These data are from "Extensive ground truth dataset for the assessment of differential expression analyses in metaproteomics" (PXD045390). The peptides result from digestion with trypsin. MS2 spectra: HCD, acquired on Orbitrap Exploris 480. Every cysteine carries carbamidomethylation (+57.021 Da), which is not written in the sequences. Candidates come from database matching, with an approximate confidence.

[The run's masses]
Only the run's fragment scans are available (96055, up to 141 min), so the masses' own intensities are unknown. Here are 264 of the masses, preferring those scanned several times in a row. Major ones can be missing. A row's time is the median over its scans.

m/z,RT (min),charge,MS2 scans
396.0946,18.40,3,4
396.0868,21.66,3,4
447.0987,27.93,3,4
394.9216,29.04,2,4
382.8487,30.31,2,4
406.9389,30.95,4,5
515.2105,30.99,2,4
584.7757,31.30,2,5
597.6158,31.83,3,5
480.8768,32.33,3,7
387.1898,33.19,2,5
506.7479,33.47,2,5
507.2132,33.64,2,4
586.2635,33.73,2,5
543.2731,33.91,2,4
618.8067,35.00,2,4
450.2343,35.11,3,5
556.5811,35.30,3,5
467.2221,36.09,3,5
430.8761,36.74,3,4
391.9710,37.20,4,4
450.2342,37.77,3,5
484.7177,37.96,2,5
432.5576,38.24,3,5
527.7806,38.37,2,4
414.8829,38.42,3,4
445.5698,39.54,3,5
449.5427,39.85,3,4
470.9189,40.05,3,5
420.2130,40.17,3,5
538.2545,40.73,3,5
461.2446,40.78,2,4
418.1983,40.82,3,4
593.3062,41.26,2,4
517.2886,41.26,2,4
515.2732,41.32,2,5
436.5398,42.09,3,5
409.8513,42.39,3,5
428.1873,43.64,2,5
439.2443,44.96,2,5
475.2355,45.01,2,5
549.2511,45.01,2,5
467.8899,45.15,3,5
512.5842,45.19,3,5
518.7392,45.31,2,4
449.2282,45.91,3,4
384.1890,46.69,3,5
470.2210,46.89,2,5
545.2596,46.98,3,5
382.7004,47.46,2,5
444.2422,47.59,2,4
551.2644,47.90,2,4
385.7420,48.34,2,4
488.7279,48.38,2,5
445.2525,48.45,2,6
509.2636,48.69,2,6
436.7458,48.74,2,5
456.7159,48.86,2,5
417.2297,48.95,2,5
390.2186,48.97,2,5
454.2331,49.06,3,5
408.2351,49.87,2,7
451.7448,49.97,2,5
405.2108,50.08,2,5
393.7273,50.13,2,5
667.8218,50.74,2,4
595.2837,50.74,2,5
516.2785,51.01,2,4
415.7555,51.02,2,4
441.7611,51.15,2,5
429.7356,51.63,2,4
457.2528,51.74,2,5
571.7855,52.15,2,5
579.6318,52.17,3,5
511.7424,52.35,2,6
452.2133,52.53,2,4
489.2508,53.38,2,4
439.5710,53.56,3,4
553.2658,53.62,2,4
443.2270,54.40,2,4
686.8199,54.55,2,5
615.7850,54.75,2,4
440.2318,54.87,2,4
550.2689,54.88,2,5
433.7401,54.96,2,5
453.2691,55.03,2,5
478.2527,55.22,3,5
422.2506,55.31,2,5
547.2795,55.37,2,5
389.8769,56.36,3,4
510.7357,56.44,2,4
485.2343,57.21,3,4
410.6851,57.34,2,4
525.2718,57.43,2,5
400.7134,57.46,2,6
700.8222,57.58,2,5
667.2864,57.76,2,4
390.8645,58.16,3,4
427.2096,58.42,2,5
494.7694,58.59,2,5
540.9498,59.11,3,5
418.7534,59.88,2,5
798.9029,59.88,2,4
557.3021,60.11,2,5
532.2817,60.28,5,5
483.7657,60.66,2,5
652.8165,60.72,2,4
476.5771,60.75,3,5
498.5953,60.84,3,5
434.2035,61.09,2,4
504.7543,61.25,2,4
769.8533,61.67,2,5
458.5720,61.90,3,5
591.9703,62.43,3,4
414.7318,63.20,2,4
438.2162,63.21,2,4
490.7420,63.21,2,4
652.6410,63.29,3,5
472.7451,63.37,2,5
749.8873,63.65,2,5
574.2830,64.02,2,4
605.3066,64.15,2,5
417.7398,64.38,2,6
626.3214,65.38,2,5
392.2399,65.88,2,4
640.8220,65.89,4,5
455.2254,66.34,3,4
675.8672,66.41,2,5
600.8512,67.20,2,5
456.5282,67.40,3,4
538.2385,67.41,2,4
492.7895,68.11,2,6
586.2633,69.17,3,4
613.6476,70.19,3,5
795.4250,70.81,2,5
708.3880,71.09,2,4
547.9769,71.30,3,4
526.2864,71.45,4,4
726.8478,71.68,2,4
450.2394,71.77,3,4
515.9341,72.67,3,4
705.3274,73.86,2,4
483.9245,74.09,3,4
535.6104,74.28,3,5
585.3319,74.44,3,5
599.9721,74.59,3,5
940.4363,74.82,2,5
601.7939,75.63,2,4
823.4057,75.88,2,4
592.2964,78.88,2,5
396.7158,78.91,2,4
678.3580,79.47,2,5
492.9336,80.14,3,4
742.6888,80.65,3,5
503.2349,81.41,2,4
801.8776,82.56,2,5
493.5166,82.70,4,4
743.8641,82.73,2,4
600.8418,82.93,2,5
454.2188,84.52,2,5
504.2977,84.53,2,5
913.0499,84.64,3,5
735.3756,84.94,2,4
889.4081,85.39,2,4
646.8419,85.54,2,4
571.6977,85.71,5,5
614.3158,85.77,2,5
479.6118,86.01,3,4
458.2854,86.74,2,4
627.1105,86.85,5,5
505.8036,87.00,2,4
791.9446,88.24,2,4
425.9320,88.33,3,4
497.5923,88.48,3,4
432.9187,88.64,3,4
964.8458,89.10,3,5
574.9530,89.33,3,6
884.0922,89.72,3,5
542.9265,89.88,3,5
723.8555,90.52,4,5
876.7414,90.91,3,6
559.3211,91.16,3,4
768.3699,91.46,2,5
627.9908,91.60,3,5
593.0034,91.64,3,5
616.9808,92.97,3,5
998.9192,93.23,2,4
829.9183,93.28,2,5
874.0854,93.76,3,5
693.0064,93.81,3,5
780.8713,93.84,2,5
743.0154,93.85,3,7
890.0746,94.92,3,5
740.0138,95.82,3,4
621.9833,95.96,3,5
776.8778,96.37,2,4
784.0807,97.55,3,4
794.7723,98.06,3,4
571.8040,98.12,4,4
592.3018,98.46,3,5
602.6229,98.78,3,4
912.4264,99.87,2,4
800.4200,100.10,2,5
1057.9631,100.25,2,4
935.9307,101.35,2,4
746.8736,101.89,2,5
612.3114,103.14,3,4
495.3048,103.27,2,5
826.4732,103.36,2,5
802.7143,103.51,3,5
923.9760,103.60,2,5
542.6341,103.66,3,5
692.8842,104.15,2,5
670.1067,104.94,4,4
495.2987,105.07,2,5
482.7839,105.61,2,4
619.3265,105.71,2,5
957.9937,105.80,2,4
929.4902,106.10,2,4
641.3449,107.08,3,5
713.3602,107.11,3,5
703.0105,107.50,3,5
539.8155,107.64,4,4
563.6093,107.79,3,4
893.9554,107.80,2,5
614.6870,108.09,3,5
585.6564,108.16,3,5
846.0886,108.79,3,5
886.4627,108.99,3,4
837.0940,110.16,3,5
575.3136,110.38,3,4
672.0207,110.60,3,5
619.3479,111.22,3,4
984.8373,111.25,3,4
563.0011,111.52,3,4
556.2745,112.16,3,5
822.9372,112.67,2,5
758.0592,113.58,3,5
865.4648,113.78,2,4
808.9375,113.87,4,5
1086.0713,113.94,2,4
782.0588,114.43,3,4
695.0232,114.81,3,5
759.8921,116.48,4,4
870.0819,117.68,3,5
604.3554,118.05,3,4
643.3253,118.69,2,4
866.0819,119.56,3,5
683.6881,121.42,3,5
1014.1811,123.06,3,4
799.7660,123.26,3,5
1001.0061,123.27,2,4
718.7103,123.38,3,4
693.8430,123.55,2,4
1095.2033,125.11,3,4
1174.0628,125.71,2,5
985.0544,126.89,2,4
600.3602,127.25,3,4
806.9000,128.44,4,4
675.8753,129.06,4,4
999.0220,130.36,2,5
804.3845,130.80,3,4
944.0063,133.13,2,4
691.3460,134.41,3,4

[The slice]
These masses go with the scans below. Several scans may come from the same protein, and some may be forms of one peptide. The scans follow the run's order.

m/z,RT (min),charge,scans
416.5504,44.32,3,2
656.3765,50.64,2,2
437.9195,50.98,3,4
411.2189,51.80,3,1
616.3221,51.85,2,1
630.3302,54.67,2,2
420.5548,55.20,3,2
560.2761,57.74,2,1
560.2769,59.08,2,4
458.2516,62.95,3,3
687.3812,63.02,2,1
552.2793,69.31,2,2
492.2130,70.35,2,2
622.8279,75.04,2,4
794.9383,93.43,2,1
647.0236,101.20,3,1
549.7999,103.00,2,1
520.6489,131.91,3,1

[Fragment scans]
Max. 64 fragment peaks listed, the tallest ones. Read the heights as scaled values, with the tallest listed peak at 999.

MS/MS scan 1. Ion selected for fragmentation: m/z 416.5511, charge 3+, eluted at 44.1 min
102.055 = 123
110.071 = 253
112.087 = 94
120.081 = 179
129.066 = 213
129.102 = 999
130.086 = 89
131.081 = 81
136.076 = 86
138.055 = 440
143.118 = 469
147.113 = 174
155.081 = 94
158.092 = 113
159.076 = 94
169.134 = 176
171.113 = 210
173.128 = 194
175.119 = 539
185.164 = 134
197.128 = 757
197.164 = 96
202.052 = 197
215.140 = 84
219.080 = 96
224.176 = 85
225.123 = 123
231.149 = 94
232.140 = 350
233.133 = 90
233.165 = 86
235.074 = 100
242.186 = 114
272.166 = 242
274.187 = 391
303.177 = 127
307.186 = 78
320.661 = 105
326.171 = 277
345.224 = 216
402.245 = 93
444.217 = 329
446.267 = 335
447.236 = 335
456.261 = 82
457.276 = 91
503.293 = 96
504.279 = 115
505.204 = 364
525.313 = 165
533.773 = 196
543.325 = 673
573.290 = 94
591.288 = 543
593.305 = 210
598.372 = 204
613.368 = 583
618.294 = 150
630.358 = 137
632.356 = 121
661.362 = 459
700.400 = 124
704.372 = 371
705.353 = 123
Peak labels:
175.12,y1 +R
345.22,y3 +GI
446.27,y4 +T
543.33,y5 +P
272.17,y5^2+
630.36,y6 +S
505.20,b4
618.29,b5 +L
158.09,y1-17
525.31,y5-18
112.09,R-17 immonium
Suggested sequence: KNM[+15.9949]DLSPTGIR
How sure: 99%
Protein: Methionine adenosyltransferase (metK, Q1MMC2, Rhizobium johnstonii)

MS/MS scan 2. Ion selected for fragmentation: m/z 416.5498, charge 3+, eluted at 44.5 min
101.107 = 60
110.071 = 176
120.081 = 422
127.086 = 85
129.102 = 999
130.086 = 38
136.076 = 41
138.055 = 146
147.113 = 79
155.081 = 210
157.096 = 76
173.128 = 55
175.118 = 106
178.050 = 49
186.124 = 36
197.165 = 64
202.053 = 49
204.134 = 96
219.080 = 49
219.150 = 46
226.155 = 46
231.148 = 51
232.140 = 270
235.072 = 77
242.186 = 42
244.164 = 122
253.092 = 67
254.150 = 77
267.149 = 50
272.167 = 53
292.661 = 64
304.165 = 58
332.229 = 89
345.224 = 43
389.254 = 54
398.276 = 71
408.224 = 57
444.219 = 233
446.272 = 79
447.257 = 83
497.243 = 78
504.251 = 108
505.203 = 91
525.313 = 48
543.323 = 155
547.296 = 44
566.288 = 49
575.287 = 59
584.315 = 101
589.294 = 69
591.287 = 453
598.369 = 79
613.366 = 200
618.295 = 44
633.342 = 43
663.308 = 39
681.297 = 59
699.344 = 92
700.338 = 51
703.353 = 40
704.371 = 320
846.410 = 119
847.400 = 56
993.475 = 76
The same precursor as scan 1 and at about the same time. Shared peaks include scan 1's b4, b5, y1, y3, y4, y5 and y5^2+.
Peak labels:
175.12,y1 +R
345.22,y3 +GI
446.27,y4 +T
543.32,y5 +P
272.17,y5^2+
505.20,b4
618.30,b5 +L
525.31,y5-18
101.11,a1
Suggested sequence: KNM[+15.9949]DLSPTGIR
How sure: 90%
Protein: Methionine adenosyltransferase (metK, Q1MMC2, Rhizobium johnstonii)
Another precursor seems to contribute: KLFPDGR [z=2] - y2 232.14, b2 242.19, b3 389.25, y4 444.22, y5 591.29, y6 704.37

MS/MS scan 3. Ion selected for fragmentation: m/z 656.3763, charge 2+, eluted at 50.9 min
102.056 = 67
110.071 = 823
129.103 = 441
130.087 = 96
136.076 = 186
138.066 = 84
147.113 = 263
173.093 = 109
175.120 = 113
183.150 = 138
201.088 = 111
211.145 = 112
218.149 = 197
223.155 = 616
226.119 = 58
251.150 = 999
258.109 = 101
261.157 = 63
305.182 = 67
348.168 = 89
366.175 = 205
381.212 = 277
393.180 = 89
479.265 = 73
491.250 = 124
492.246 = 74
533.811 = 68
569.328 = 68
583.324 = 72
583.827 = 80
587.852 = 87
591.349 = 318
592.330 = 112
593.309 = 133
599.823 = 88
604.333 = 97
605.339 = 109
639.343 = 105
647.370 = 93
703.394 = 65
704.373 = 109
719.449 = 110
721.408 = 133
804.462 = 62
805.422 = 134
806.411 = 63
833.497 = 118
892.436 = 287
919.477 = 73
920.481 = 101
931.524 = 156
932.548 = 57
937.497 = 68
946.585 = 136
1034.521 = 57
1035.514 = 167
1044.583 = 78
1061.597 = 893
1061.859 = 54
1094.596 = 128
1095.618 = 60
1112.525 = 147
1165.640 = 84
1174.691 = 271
Peak labels:
147.11,y1 +K
218.15,y2 +A
381.21,y3 +Y
591.35,y5 +PI
719.45,y6 +K
833.50,y7 +N
946.59,y8 +L
1061.60,y9 +D
1174.69,y10 +L
587.85,y10^2+
251.15,b2 +HL
366.18,b3 +D
479.27,b4 +L
593.31,b5 +N
721.41,b6 +K
931.52,b8 +PI
1094.60,b9 +Y
1165.64,b10 +A
583.32,b10^2+
129.10,y1-18
130.09,y1-17
1044.58,y9-17
348.17,b3-18
703.39,b6-18
704.37,b6-17
223.16,a2
647.37,precursor-18^2+
183.15,int PI-28
211.15,int PI
110.07,H immonium
136.08,Y immonium
583.83,b10^2+ isotope
Suggested sequence: HLDLNKPIYAK
How sure: 99%
Protein: Methionine adenosyltransferase (metK, Q1MMC2, Rhizobium johnstonii)
Another precursor seems to contribute: GAM[+15.9949]DDTVIGEGTK [z=2] - y3 305.18, y5 491.25, y6 604.33, y9 919.48

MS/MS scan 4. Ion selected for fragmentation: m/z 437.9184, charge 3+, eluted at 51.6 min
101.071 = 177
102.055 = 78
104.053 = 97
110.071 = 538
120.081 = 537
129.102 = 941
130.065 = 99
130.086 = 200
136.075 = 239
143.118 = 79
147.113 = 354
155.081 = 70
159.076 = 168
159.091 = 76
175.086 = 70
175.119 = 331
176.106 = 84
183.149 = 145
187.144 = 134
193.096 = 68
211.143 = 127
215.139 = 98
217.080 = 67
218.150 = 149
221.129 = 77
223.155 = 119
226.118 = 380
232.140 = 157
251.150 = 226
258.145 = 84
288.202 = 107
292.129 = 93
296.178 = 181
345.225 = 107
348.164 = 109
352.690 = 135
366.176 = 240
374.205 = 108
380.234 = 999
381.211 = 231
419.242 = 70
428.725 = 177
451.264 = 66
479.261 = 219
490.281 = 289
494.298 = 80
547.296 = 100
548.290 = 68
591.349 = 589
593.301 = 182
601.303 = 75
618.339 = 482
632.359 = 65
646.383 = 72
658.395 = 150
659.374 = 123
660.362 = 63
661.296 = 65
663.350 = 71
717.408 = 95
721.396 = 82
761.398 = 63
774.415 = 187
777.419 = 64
The same neutral mass as scan 3, in a different charge state. Recurring here: scan 3's b3, b4, b5, b6, y1, y2, y3 and y5.
Peak labels:
147.11,y1 +K
218.15,y2 +A
381.21,y3 +Y
494.30,y4 +I
591.35,y5 +P
296.18,y5^2+
251.15,b2 +HL
366.18,b3 +D
479.26,b4 +L
593.30,b5 +N
721.40,b6 +K
129.10,y1-18
130.09,y1-17
348.16,b3-18
352.69,b6-17^2+
223.16,a2
451.26,a4
374.21,int PIY
110.07,H immonium
136.08,Y immonium
Suggested sequence: HLDLNKPIYAK
How sure: 99%
Protein: Methionine adenosyltransferase (metK, Q1MMC2, Rhizobium johnstonii)

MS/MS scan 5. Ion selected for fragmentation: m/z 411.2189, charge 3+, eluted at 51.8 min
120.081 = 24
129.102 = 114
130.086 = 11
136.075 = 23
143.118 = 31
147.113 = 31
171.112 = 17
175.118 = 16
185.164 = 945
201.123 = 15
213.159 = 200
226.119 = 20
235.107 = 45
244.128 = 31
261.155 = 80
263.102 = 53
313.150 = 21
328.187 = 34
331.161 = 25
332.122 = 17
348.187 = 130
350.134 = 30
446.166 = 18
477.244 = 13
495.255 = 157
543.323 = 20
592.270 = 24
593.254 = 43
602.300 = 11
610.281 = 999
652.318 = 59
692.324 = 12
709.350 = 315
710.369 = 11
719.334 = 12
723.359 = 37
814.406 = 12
Against scan 2, this peptide measures about 15.99 Da lighter. Shared peaks include scan 2's y1 and y5. Shifted by that mass: that scan's b5 to 602.30.
Peak labels:
175.12,y1 +R
543.32,y5
495.26,y9^2+
602.30,b5
226.12,b2-17
Suggested sequence: KNMDLSPTGIR
How sure: 90%
Protein: Methionine adenosyltransferase (metK, Q1MMC2, Rhizobium johnstonii)

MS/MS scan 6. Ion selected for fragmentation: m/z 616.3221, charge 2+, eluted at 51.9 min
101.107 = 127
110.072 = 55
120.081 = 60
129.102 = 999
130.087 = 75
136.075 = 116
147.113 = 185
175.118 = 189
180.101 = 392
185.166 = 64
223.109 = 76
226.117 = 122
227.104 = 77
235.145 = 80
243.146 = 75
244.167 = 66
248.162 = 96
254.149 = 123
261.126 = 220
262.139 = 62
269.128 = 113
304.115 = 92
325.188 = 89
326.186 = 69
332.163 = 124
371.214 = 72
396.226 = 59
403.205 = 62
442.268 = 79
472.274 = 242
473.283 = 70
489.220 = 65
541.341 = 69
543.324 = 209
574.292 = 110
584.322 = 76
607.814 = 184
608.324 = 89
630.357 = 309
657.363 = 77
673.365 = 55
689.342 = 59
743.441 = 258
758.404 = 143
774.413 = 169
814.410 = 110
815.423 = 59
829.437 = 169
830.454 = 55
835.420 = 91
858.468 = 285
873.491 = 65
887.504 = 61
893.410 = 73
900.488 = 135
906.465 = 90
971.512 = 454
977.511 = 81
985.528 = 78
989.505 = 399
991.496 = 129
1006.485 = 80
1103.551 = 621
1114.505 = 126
Compared with scan 1, the neutral mass is about 16.00 Da lighter. The peaks in common include that scan's y1, y5 and y6.
Peak labels:
175.12,y1 +R
543.32,y5
630.36,y6 +S
743.44,y7 +L
858.47,y8 +D
989.51,y9 +M
1103.55,y10 +N
243.15,b2 +KN
489.22,b4 +MD
971.51,y9-18
226.12,b2-17
101.11,a1
607.81,precursor-17^2+
Suggested sequence: KNMDLSPTGIR
How sure: 90%
Protein: Methionine adenosyltransferase (metK, Q1MMC2, Rhizobium johnstonii)
Another precursor seems to contribute: IM[+15.9949]AAATGQPLDK [z=2] - y1 147.11, b2 261.13, y2 262.14, b3 332.16, y4 472.27, y7 758.40, y8 829.44

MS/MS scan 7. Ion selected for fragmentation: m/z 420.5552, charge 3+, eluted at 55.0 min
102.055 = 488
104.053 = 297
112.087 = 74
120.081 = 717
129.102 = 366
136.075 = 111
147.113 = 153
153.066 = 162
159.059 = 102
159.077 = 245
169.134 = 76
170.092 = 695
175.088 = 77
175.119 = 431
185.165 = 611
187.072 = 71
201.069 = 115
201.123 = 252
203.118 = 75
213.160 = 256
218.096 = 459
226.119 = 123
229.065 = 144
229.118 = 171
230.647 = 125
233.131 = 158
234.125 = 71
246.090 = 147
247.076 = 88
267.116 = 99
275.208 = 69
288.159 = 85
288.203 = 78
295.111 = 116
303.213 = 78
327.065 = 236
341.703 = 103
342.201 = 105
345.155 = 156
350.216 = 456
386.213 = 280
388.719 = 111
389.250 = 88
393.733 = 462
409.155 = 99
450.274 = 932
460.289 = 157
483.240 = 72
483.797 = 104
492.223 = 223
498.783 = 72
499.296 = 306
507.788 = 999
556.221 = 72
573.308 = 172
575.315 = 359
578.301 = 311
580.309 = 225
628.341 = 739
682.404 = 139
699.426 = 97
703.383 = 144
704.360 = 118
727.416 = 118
Peak labels:
175.12,y1 +R
699.43,y6
350.22,y6^2+
393.73,y7^2+ +S
450.27,y8^2+ +L
507.79,y9^2+ +D
573.31,y10^2+ +M
246.09,b2 +NM
682.40,y6-17
341.70,y6-17^2+
498.78,y9-18^2+
229.07,b2-17
218.10,a2
104.05,M immonium
112.09,R-17 immonium
Suggested sequence: NMDLSPTGIRR
How sure: 99%
Protein: Methionine adenosyltransferase (metK, Q1MMC2, Rhizobium johnstonii)
Another precursor seems to contribute: M[+15.9949]FNFEDANKK [z=3] - y1 147.11, y2 275.21, b2 295.11, y3 389.25, b3 409.16, y4 460.29, b4 556.22, y5 575.32, y6 704.36

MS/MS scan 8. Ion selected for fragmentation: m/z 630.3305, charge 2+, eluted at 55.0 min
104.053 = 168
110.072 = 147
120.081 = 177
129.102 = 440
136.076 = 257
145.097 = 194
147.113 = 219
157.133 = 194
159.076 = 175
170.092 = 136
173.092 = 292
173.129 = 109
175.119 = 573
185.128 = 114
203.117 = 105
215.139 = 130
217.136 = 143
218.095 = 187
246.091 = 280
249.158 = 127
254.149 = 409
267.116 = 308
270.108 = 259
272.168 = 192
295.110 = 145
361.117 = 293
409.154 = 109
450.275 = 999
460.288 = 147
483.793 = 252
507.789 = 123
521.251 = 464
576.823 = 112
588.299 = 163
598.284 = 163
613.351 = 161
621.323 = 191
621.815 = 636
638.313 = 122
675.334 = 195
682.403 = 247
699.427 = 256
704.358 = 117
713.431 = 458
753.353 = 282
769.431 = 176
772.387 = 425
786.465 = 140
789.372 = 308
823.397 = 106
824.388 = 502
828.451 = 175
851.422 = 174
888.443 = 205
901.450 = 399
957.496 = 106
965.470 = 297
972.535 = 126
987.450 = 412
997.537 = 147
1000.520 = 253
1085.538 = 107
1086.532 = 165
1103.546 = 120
The same neutral mass as scan 7, at another charge and at about the same time. Shared peaks include scan 7's b2, y1, y6, y8^2+ and y9^2+.
Peak labels:
175.12,y1 +R
699.43,y6
786.47,y7 +S
450.28,y8^2+ +L
507.79,y9^2+ +D
246.09,b2 +NM
361.12,b3 +D
1085.54,b10
682.40,y6-17
769.43,y7-17
997.54,y9-17
218.10,a2
621.32,precursor-18^2+
621.82,precursor-17^2+
104.05,M immonium
Suggested sequence: NMDLSPTGIRR
How sure: 98%
Protein: Methionine adenosyltransferase (metK, Q1MMC2, Rhizobium johnstonii)
Another precursor seems to contribute: M[+15.9949]FNFEDANKK [z=2] - y1 147.11, b2 295.11, b3 409.15, y4 460.29, y6 704.36, y7 851.42, y8 965.47

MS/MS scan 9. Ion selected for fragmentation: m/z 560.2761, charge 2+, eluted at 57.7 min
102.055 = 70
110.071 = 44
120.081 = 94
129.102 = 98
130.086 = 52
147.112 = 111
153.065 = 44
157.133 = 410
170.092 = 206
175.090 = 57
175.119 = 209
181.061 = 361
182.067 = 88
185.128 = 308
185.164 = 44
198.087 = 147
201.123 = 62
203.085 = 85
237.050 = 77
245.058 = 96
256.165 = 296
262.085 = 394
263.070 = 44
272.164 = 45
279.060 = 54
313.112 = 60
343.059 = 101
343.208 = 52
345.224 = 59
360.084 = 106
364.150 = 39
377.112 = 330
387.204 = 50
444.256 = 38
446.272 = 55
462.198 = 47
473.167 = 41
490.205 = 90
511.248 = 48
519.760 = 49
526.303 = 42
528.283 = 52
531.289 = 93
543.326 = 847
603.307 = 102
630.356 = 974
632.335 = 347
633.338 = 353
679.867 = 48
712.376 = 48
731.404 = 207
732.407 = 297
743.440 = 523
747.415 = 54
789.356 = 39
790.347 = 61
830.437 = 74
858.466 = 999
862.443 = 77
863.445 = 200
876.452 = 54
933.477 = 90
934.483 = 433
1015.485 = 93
Against scan 2, this peptide measures about 128.09 Da lighter. Shared peaks include that scan's y1, y3, y4, y5 and y5^2+. Shifted by that mass: that scan's b4 to 377.11 (b3 here).
Peak labels:
175.12,y1 +R
345.22,y3 +GI
446.27,y4 +T
543.33,y5 +P
272.16,y5^2+
630.36,y6 +S
743.44,y7 +L
858.47,y8 +D
262.09,b2 +NM[+15.9949]
377.11,b3 +D
526.30,y5-17
198.09,b2-64
245.06,b2-17
313.11,b3-64
360.08,b3-17
473.17,b4-17
201.12,int LS
263.07,int M[+15.9949]D
Suggested sequence: NM[+15.9949]DLSPTGIR
How sure: 99%
Protein: Methionine adenosyltransferase (metK, Q1MMC2, Rhizobium johnstonii)
Another precursor seems to contribute: AIAMVTSTPAR [z=2] - b2 185.13, b3 256.17, y3 343.21, b4 387.20, y4 444.26, y5 531.29, y6 632.34, y7 731.40, y8 862.44, y9 933.48

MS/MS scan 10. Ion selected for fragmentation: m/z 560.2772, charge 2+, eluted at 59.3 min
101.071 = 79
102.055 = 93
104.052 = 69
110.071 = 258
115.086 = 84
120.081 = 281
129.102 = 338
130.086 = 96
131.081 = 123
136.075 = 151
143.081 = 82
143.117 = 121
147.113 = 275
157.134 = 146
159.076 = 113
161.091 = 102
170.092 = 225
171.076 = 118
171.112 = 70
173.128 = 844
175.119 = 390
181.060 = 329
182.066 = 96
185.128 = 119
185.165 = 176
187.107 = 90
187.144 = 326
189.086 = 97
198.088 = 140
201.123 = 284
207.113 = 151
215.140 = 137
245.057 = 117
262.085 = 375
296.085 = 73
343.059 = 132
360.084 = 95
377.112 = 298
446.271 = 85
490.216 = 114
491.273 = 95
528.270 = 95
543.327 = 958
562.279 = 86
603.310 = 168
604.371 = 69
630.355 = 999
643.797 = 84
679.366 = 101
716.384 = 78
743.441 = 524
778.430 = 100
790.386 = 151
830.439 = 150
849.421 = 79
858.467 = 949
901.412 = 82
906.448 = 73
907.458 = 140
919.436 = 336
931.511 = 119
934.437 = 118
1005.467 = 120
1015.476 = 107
Same precursor as scan 9, but 2 min later. The peaks in common include scan 9's b2, b3, y1, y4, y5, y6, y7 and y8.
Peak labels:
175.12,y1 +R
446.27,y4 +TGI
543.33,y5 +P
630.36,y6 +S
743.44,y7 +L
858.47,y8 +D
262.09,b2 +NM[+15.9949]
377.11,b3 +D
198.09,b2-64
245.06,b2-17
360.08,b3-17
104.05,M immonium
Suggested sequence: NM[+15.9949]DLSPTGIR
How sure: 99%
Protein: Methionine adenosyltransferase (metK, Q1MMC2, Rhizobium johnstonii)

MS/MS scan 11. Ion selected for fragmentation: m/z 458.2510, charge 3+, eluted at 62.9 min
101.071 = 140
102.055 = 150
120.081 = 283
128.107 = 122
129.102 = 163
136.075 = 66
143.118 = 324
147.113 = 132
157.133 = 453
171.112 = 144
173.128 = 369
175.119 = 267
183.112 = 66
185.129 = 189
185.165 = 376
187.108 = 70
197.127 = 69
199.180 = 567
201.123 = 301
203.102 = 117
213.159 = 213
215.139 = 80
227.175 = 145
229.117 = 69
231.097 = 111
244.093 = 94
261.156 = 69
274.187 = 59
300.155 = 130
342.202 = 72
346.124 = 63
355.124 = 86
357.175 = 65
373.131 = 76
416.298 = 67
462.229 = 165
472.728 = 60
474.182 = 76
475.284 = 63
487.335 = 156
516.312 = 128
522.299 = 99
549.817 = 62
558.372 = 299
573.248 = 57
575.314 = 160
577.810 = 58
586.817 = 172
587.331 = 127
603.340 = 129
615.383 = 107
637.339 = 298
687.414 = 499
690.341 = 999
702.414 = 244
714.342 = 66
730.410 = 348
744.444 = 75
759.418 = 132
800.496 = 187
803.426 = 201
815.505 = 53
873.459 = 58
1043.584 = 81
Peak labels:
147.11,y1 +K
416.30,y3 +IR
487.34,y4 +A
558.37,y5 +A
687.41,y6 +E
800.50,y7 +I
1043.58,y9 +DQ
522.30,y9^2+
586.82,y10^2+ +E
637.34,y11^2+ +T
201.12,b2 +VT
573.25,b5 +EDQ
129.10,y1-18
577.81,y10-18^2+
183.11,b2-18
173.13,a2
346.12,int TED
357.18,int DQI
474.18,int TEDQ
101.07,Q immonium
102.06,E immonium
Suggested sequence: VTEDQIEAAIRK
How sure: 99%
Protein: Methionine adenosyltransferase (metK, Q1MMC2, Rhizobium johnstonii)

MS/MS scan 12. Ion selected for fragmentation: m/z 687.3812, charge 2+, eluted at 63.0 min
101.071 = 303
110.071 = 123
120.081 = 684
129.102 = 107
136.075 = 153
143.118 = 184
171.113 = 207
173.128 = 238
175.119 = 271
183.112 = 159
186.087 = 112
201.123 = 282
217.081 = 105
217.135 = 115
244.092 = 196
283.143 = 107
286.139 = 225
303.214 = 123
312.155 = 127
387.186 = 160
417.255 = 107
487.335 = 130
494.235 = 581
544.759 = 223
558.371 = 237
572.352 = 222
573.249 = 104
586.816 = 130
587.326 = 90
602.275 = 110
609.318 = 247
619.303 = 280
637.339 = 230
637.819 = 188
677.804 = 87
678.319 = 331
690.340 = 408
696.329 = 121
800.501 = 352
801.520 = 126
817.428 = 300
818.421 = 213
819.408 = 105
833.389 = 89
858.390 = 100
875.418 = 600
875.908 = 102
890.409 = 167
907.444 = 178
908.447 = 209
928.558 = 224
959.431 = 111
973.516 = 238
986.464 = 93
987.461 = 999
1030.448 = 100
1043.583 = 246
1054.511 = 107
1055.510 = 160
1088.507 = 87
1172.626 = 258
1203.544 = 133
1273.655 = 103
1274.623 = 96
Peak labels:
303.21,y2 +RK
487.34,y4 +AI
558.37,y5 +A
800.50,y7 +IE
928.56,y8 +Q
1043.58,y9 +D
1172.63,y10 +E
586.82,y10^2+
637.34,y11^2+ +T
201.12,b2 +VT
573.25,b5 +EDQ
129.10,y1-18
183.11,b2-18
312.16,b3-18
173.13,a2
101.07,Q immonium
Suggested sequence: VTEDQIEAAIRK picked at isotope +1
How sure: 99%
Protein: Methionine adenosyltransferase (metK, Q1MMC2, Rhizobium johnstonii)

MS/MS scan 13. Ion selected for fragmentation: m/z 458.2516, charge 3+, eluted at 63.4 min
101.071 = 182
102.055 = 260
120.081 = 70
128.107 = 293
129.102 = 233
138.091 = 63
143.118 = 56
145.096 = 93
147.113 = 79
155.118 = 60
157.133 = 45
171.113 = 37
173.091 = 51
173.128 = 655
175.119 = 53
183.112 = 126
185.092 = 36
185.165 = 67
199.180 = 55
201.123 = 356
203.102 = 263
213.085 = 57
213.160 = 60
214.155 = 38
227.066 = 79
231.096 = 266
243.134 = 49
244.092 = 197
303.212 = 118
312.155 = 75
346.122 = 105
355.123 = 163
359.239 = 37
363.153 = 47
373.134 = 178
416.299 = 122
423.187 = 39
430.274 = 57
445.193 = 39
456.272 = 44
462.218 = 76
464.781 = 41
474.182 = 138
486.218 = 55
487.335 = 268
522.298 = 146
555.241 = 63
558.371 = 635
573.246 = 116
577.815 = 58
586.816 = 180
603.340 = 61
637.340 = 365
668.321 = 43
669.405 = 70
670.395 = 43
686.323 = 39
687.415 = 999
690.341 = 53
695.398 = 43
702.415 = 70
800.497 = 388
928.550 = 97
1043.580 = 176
The same precursor as scan 11 and at about the same time. Recurring here: scan 11's y4, y5, y6, y7, y9, y9^2+, y10^2+ and y11^2+.
Peak labels:
147.11,y1 +K
303.21,y2 +R
416.30,y3 +I
487.34,y4 +A
558.37,y5 +A
687.42,y6 +E
800.50,y7 +I
928.55,y8 +Q
464.78,y8^2+
1043.58,y9 +D
522.30,y9^2+
586.82,y10^2+ +E
637.34,y11^2+ +T
201.12,b2 +VT
445.19,b4 +ED
573.25,b5 +Q
129.10,y1-18
669.41,y6-18
670.40,y6-17
456.27,y8-17^2+
577.82,y10-18^2+
183.11,b2-18
312.16,b3-18
555.24,b5-18
668.32,b6-18
173.13,a2
203.10,int TE-28
213.09,int TE-18
231.10,int TE
243.13,int IE
244.09,int DQ
346.12,int TED
355.12,int EDQ-18
373.13,int EDQ
474.18,int TEDQ
486.22,int EDQI
101.07,Q immonium
102.06,E immonium
Suggested sequence: VTEDQIEAAIRK
How sure: 99%
Protein: Methionine adenosyltransferase (metK, Q1MMC2, Rhizobium johnstonii)

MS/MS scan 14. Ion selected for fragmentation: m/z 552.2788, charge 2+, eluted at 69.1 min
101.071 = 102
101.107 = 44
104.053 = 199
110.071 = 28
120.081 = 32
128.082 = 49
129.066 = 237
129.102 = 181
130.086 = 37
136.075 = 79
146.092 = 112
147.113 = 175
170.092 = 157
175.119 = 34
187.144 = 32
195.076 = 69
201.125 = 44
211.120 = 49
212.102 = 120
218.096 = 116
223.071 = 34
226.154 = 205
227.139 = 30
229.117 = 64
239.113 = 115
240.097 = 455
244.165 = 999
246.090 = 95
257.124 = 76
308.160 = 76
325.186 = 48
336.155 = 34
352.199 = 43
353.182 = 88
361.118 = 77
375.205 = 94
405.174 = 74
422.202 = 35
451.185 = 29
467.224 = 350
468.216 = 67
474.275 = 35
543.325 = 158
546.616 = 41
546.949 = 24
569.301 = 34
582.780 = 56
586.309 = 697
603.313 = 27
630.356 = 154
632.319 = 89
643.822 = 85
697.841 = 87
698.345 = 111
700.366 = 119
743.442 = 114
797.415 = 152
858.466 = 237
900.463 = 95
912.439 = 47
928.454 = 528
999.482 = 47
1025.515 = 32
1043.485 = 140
Against scan 9, the neutral mass is about 15.99 Da lighter. Shared peaks include scan 9's y1, y5, y6, y7 and y8. Moved by the same mass: scan 9's b2 to 246.09, b3 to 361.12.
Peak labels:
175.12,y1 +R
543.33,y5
630.36,y6 +S
743.44,y7 +L
858.47,y8 +D
246.09,b2 +NM
361.12,b3 +D
218.10,a2
104.05,M immonium
Suggested sequence: NMDLSPTGIR
How sure: 90%
Protein: Methionine adenosyltransferase (metK, Q1MMC2, Rhizobium johnstonii)

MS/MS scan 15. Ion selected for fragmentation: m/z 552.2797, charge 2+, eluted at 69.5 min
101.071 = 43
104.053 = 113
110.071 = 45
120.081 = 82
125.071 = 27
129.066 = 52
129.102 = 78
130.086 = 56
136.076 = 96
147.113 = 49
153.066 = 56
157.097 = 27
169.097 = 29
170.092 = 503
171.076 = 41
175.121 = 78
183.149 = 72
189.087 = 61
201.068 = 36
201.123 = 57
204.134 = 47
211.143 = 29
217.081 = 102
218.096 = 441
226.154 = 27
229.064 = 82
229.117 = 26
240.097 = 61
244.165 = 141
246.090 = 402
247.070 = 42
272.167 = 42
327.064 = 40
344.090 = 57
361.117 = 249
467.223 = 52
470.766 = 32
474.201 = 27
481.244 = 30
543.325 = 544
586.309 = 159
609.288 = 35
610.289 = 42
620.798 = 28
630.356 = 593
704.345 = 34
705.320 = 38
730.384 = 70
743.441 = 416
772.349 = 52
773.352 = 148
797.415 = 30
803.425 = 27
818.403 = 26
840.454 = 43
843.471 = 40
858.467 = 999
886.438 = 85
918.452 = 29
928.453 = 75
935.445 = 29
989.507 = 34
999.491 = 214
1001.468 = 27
Same precursor as scan 14 and at about the same time. Shared peaks include that scan's b2, b3, y1, y5, y6, y7 and y8.
Peak labels:
175.12,y1 +R
543.33,y5
272.17,y5^2+
630.36,y6 +S
743.44,y7 +L
858.47,y8 +D
989.51,y9 +M
246.09,b2 +NM
361.12,b3 +D
474.20,b4 +L
840.45,y8-18
229.06,b2-17
344.09,b3-17
218.10,a2
201.12,int LS
229.12,int DL
104.05,M immonium
Suggested sequence: NMDLSPTGIR
How sure: 99%
Protein: Methionine adenosyltransferase (metK, Q1MMC2, Rhizobium johnstonii)

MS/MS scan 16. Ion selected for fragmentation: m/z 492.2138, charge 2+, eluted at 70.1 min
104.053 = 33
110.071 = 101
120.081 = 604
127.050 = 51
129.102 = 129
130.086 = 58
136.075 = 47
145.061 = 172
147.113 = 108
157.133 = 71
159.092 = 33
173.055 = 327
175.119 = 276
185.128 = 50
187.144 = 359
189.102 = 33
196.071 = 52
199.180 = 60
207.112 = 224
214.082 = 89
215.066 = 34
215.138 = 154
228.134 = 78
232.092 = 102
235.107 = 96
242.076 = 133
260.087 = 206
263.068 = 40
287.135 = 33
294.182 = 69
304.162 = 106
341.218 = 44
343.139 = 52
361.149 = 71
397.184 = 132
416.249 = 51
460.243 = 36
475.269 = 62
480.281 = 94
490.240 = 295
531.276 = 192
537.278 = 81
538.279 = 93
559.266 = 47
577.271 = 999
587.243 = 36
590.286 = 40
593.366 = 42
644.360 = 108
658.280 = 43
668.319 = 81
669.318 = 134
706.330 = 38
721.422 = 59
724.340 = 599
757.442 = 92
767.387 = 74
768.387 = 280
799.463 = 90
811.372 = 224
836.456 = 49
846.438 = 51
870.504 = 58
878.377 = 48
Peak labels:
175.12,y1 +R
304.16,y2 +E
490.24,y3 +W
577.27,y4 +S
724.34,y5 +F
811.37,y6 +S
173.06,b2 +DG
260.09,b3 +S
287.14,y2-17
559.27,y4-18
706.33,y5-18
397.18,y6-18^2+
242.08,b3-18
145.06,a2
232.09,a3
207.11,int SF-28
235.11,int SF
120.08,F immonium
159.09,W immonium
Suggested sequence: DGSFSWER
How sure: 99%
Protein: Methionine adenosyltransferase (metK, Q1MMC2, Rhizobium johnstonii)

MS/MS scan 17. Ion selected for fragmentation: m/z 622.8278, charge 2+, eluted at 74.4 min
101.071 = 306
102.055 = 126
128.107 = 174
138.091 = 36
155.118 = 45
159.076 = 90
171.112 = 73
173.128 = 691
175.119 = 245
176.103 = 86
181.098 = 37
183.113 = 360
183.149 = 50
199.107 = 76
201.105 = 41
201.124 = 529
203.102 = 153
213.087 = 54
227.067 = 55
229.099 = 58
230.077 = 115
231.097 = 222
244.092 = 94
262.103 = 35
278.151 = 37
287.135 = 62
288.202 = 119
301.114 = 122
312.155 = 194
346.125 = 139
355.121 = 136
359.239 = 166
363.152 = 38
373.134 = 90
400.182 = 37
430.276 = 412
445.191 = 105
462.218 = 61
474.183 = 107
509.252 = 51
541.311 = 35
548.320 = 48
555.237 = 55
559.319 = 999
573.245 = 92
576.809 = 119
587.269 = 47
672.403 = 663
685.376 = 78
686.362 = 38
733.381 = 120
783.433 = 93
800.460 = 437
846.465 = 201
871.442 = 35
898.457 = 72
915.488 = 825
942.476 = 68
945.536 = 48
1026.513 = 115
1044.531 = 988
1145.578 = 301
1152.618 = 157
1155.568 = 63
Relative to scan 11, the neutral mass is about 128.09 Da lighter. Recurring here: that scan's b2 and b5. Moved by the same mass: that scan's y3 to 288.20 (y2 here), y4 to 359.24 (y3 here), y5 to 430.28 (y4 here), y6 to 559.32 (y5 here), y7 to 672.40 (y6 here).
Peak labels:
175.12,y1 +R
288.20,y2 +I
359.24,y3 +A
430.28,y4 +A
559.32,y5 +E
672.40,y6 +I
800.46,y7 +Q
915.49,y8 +D
1044.53,y9 +E
1145.58,y10 +T
201.12,b2 +VT
445.19,b4 +ED
573.25,b5 +Q
541.31,y5-18
783.43,y7-17
898.46,y8-17
1026.51,y9-18
183.11,b2-18
312.16,b3-18
555.24,b5-18
173.13,a2
203.10,int TE-28
213.09,int TE-18
231.10,int TE
244.09,int DQ
346.13,int TED
373.13,int EDQ
474.18,int TEDQ
101.07,Q immonium
102.06,E immonium
Suggested sequence: VTEDQIEAAIR
How sure: 99%
Protein: Methionine adenosyltransferase (metK, Q1MMC2, Rhizobium johnstonii)
Another precursor seems to contribute: TGQPTPMPIAADHPLYR [z=3] - b2 159.08, b3 287.14, y4 548.32, y5 685.38, y7 871.44, y8 942.48, y10 1152.62

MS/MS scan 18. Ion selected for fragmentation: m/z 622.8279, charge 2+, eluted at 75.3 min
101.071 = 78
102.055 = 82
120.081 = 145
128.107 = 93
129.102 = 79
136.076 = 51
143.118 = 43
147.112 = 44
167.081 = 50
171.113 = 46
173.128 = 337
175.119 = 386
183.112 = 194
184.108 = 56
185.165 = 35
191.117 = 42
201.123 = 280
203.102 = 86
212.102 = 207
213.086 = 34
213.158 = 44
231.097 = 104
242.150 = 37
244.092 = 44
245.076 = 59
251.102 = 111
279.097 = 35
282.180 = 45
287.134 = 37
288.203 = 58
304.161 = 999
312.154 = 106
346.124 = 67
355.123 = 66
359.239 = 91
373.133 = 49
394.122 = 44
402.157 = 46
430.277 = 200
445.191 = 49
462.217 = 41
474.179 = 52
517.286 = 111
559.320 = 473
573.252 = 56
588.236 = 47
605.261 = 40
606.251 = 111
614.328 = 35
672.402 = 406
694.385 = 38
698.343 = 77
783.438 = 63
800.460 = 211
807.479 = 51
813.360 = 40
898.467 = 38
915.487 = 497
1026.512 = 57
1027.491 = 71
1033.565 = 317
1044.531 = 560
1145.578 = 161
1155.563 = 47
The same precursor as scan 17. Recurring here: that scan's y3, y4, y5, y6, y7, y8, y9 and y10.
Peak labels:
175.12,y1 +R
288.20,y2 +I
359.24,y3 +A
430.28,y4 +A
559.32,y5 +E
672.40,y6 +I
800.46,y7 +Q
915.49,y8 +D
1044.53,y9 +E
1145.58,y10 +T
201.12,b2 +VT
445.19,b4 +ED
573.25,b5 +Q
783.44,y7-17
898.47,y8-17
1026.51,y9-18
183.11,b2-18
312.15,b3-18
173.13,a2
203.10,int TE-28
213.09,int TE-18
231.10,int TE
242.15,int QI
244.09,int DQ
245.08,int ED
346.12,int TED
355.12,int EDQ-18
373.13,int EDQ
474.18,int TEDQ
101.07,Q immonium
102.06,E immonium
Suggested sequence: VTEDQIEAAIR
How sure: 99%
Protein: Methionine adenosyltransferase (metK, Q1MMC2, Rhizobium johnstonii)

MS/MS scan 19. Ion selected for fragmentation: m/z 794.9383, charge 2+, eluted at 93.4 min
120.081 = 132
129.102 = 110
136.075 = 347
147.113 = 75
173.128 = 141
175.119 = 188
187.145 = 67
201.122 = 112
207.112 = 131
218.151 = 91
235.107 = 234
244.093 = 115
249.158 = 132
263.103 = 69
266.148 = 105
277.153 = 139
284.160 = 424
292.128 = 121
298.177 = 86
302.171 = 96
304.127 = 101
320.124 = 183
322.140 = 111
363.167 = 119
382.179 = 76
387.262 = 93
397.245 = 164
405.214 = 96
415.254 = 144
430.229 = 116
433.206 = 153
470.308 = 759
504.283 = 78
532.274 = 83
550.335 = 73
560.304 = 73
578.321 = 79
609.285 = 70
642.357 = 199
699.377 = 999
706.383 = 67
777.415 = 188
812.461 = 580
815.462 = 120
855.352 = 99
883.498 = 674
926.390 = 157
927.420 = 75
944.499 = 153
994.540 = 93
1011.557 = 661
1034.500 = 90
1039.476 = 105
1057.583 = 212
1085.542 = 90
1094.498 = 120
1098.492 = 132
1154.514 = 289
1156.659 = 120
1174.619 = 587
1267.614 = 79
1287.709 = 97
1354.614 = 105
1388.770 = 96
Peak labels:
175.12,y1 +R
470.31,y4 +PVV
642.36,y6 +GD
699.38,y7 +G
812.46,y8 +I
883.50,y9 +A
1011.56,y10 +Q
1174.62,y11 +Y
1287.71,y12 +L
201.12,b2 +VT
302.17,b3 +T
415.25,b4 +L
578.32,b5 +Y
706.38,b6 +Q
777.42,b7 +A
994.54,y10-17
284.16,b3-18
397.25,b4-18
560.30,b5-18
173.13,a2
387.26,a4
249.16,int LY-28
277.15,int LY
292.13,int YQ
363.17,int YQA
405.21,int LYQ
136.08,Y immonium
Suggested sequence: VTTLYQAIGGDPVVR
How sure: 99%
Protein: Globin family protein (RL3689, Q1MD01, Rhizobium johnstonii)

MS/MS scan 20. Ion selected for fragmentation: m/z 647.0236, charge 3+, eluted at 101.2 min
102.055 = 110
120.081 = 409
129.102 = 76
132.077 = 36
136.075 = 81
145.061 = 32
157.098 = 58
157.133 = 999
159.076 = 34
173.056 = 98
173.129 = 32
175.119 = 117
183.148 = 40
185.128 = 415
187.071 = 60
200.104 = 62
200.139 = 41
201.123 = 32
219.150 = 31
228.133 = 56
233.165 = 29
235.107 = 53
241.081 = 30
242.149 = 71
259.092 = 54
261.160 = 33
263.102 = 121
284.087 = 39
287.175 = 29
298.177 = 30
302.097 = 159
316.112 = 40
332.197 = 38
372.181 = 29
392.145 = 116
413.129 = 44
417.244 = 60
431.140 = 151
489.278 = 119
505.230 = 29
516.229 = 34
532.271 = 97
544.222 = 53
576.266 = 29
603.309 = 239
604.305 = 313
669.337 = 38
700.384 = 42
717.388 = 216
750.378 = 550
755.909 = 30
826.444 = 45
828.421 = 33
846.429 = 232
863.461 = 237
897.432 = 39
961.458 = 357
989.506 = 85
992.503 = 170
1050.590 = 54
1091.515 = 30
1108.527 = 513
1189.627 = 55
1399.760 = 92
Peak labels:
826.44,y8
989.51,y9 +Y
1189.63,y11 +SI
1399.76,y13 +PL
700.38,y13^2+
185.13,b2 +AI
242.15,b3 +G
129.10,y1-18
287.18,y3-18
157.13,a2
228.13,int GVA
298.18,int PLS
136.08,Y immonium
Suggested sequence: AIGVAQPLSIYVDLHGTGK
How sure: 65%
Protein: Methionine adenosyltransferase (metK, Q1MMC2, Rhizobium johnstonii), if the peptide is right

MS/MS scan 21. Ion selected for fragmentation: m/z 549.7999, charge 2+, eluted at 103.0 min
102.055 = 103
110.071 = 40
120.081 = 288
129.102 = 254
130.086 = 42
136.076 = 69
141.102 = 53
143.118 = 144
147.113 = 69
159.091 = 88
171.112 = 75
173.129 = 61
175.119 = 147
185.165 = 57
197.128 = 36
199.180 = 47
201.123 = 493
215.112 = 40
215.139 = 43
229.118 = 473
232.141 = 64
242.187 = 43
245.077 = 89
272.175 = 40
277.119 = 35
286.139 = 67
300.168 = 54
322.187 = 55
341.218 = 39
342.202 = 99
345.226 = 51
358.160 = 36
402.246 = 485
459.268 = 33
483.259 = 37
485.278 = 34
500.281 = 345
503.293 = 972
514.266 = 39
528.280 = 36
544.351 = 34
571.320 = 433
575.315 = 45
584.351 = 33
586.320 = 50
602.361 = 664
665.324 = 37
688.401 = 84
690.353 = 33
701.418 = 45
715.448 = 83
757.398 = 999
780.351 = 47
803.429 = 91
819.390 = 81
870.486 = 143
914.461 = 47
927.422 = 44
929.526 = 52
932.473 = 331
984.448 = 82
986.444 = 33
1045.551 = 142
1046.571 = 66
Peak labels:
175.12,y1 +R
500.28,y4 +PVE
571.32,y5 +A
757.40,y6 +W
870.49,y7 +I
229.12,b2 +DL
342.20,b3 +I
528.28,b4 +W
483.26,y4-17
201.12,a2
102.06,E immonium
159.09,W immonium
Suggested sequence: DLIWAPVER
How sure: 85%
Protein: Globin family protein (RL3689, Q1MD01, Rhizobium johnstonii)
Another precursor seems to contribute: LKEFGIDEIVTGIGR [z=3] - y2 232.14, b2 242.19, y3 345.23, y4 402.25, y5 503.29, b5 575.32, y6 602.36, b6 688.40, y7 715.45, b7 803.43, b8 932.47, b9 1045.55

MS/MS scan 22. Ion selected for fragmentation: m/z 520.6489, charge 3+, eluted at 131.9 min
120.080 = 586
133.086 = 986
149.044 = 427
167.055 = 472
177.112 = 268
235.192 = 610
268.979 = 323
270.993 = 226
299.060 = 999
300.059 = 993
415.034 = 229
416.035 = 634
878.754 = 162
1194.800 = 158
Peak labels: none made
Suggested sequence: none found

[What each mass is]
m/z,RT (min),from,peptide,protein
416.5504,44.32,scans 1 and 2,KNM[+15.9949]DLSPTGIR,metK
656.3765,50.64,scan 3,HLDLNKPIYAK,metK
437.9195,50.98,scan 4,HLDLNKPIYAK,metK
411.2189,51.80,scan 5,KNMDLSPTGIR,metK
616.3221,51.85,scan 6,KNMDLSPTGIR,metK
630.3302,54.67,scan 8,NMDLSPTGIRR,metK
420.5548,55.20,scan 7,NMDLSPTGIRR,metK
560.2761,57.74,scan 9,NM[+15.9949]DLSPTGIR,metK
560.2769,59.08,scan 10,NM[+15.9949]DLSPTGIR,metK
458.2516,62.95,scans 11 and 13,VTEDQIEAAIRK,metK
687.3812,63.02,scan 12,VTEDQIEAAIRK picked at isotope +1,metK
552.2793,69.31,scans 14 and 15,NMDLSPTGIR,metK
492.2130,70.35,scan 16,DGSFSWER,metK
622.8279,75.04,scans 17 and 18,VTEDQIEAAIR,metK
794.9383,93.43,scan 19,VTTLYQAIGGDPVVR,Globin family protein (Q1MD01)
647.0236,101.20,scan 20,AIGVAQPLSIYVDLHGTGK (uncertain),"metK, if the peptide is right"
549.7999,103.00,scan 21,DLIWAPVER,Globin family protein (Q1MD01)
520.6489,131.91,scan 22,not assigned,-

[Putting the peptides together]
- Scans 1, 2, 3, 4, 5, 6, 7, 8, 9, 10, 11, 12, 13, 14, 15, 16, 17 and 18: 7 peptides of Methionine adenosyltransferase (metK, Q1MMC2, Rhizobium johnstonii). These scans cover residues 345-378 and 392-399 of its 412 residues. Scan 20 may belong here too.
- Scans 19 and 21: 2 peptides of Globin family protein (RL3689, Q1MD01, Rhizobium johnstonii). These scans cover residues 5-19 and 112-120 of its 136 residues.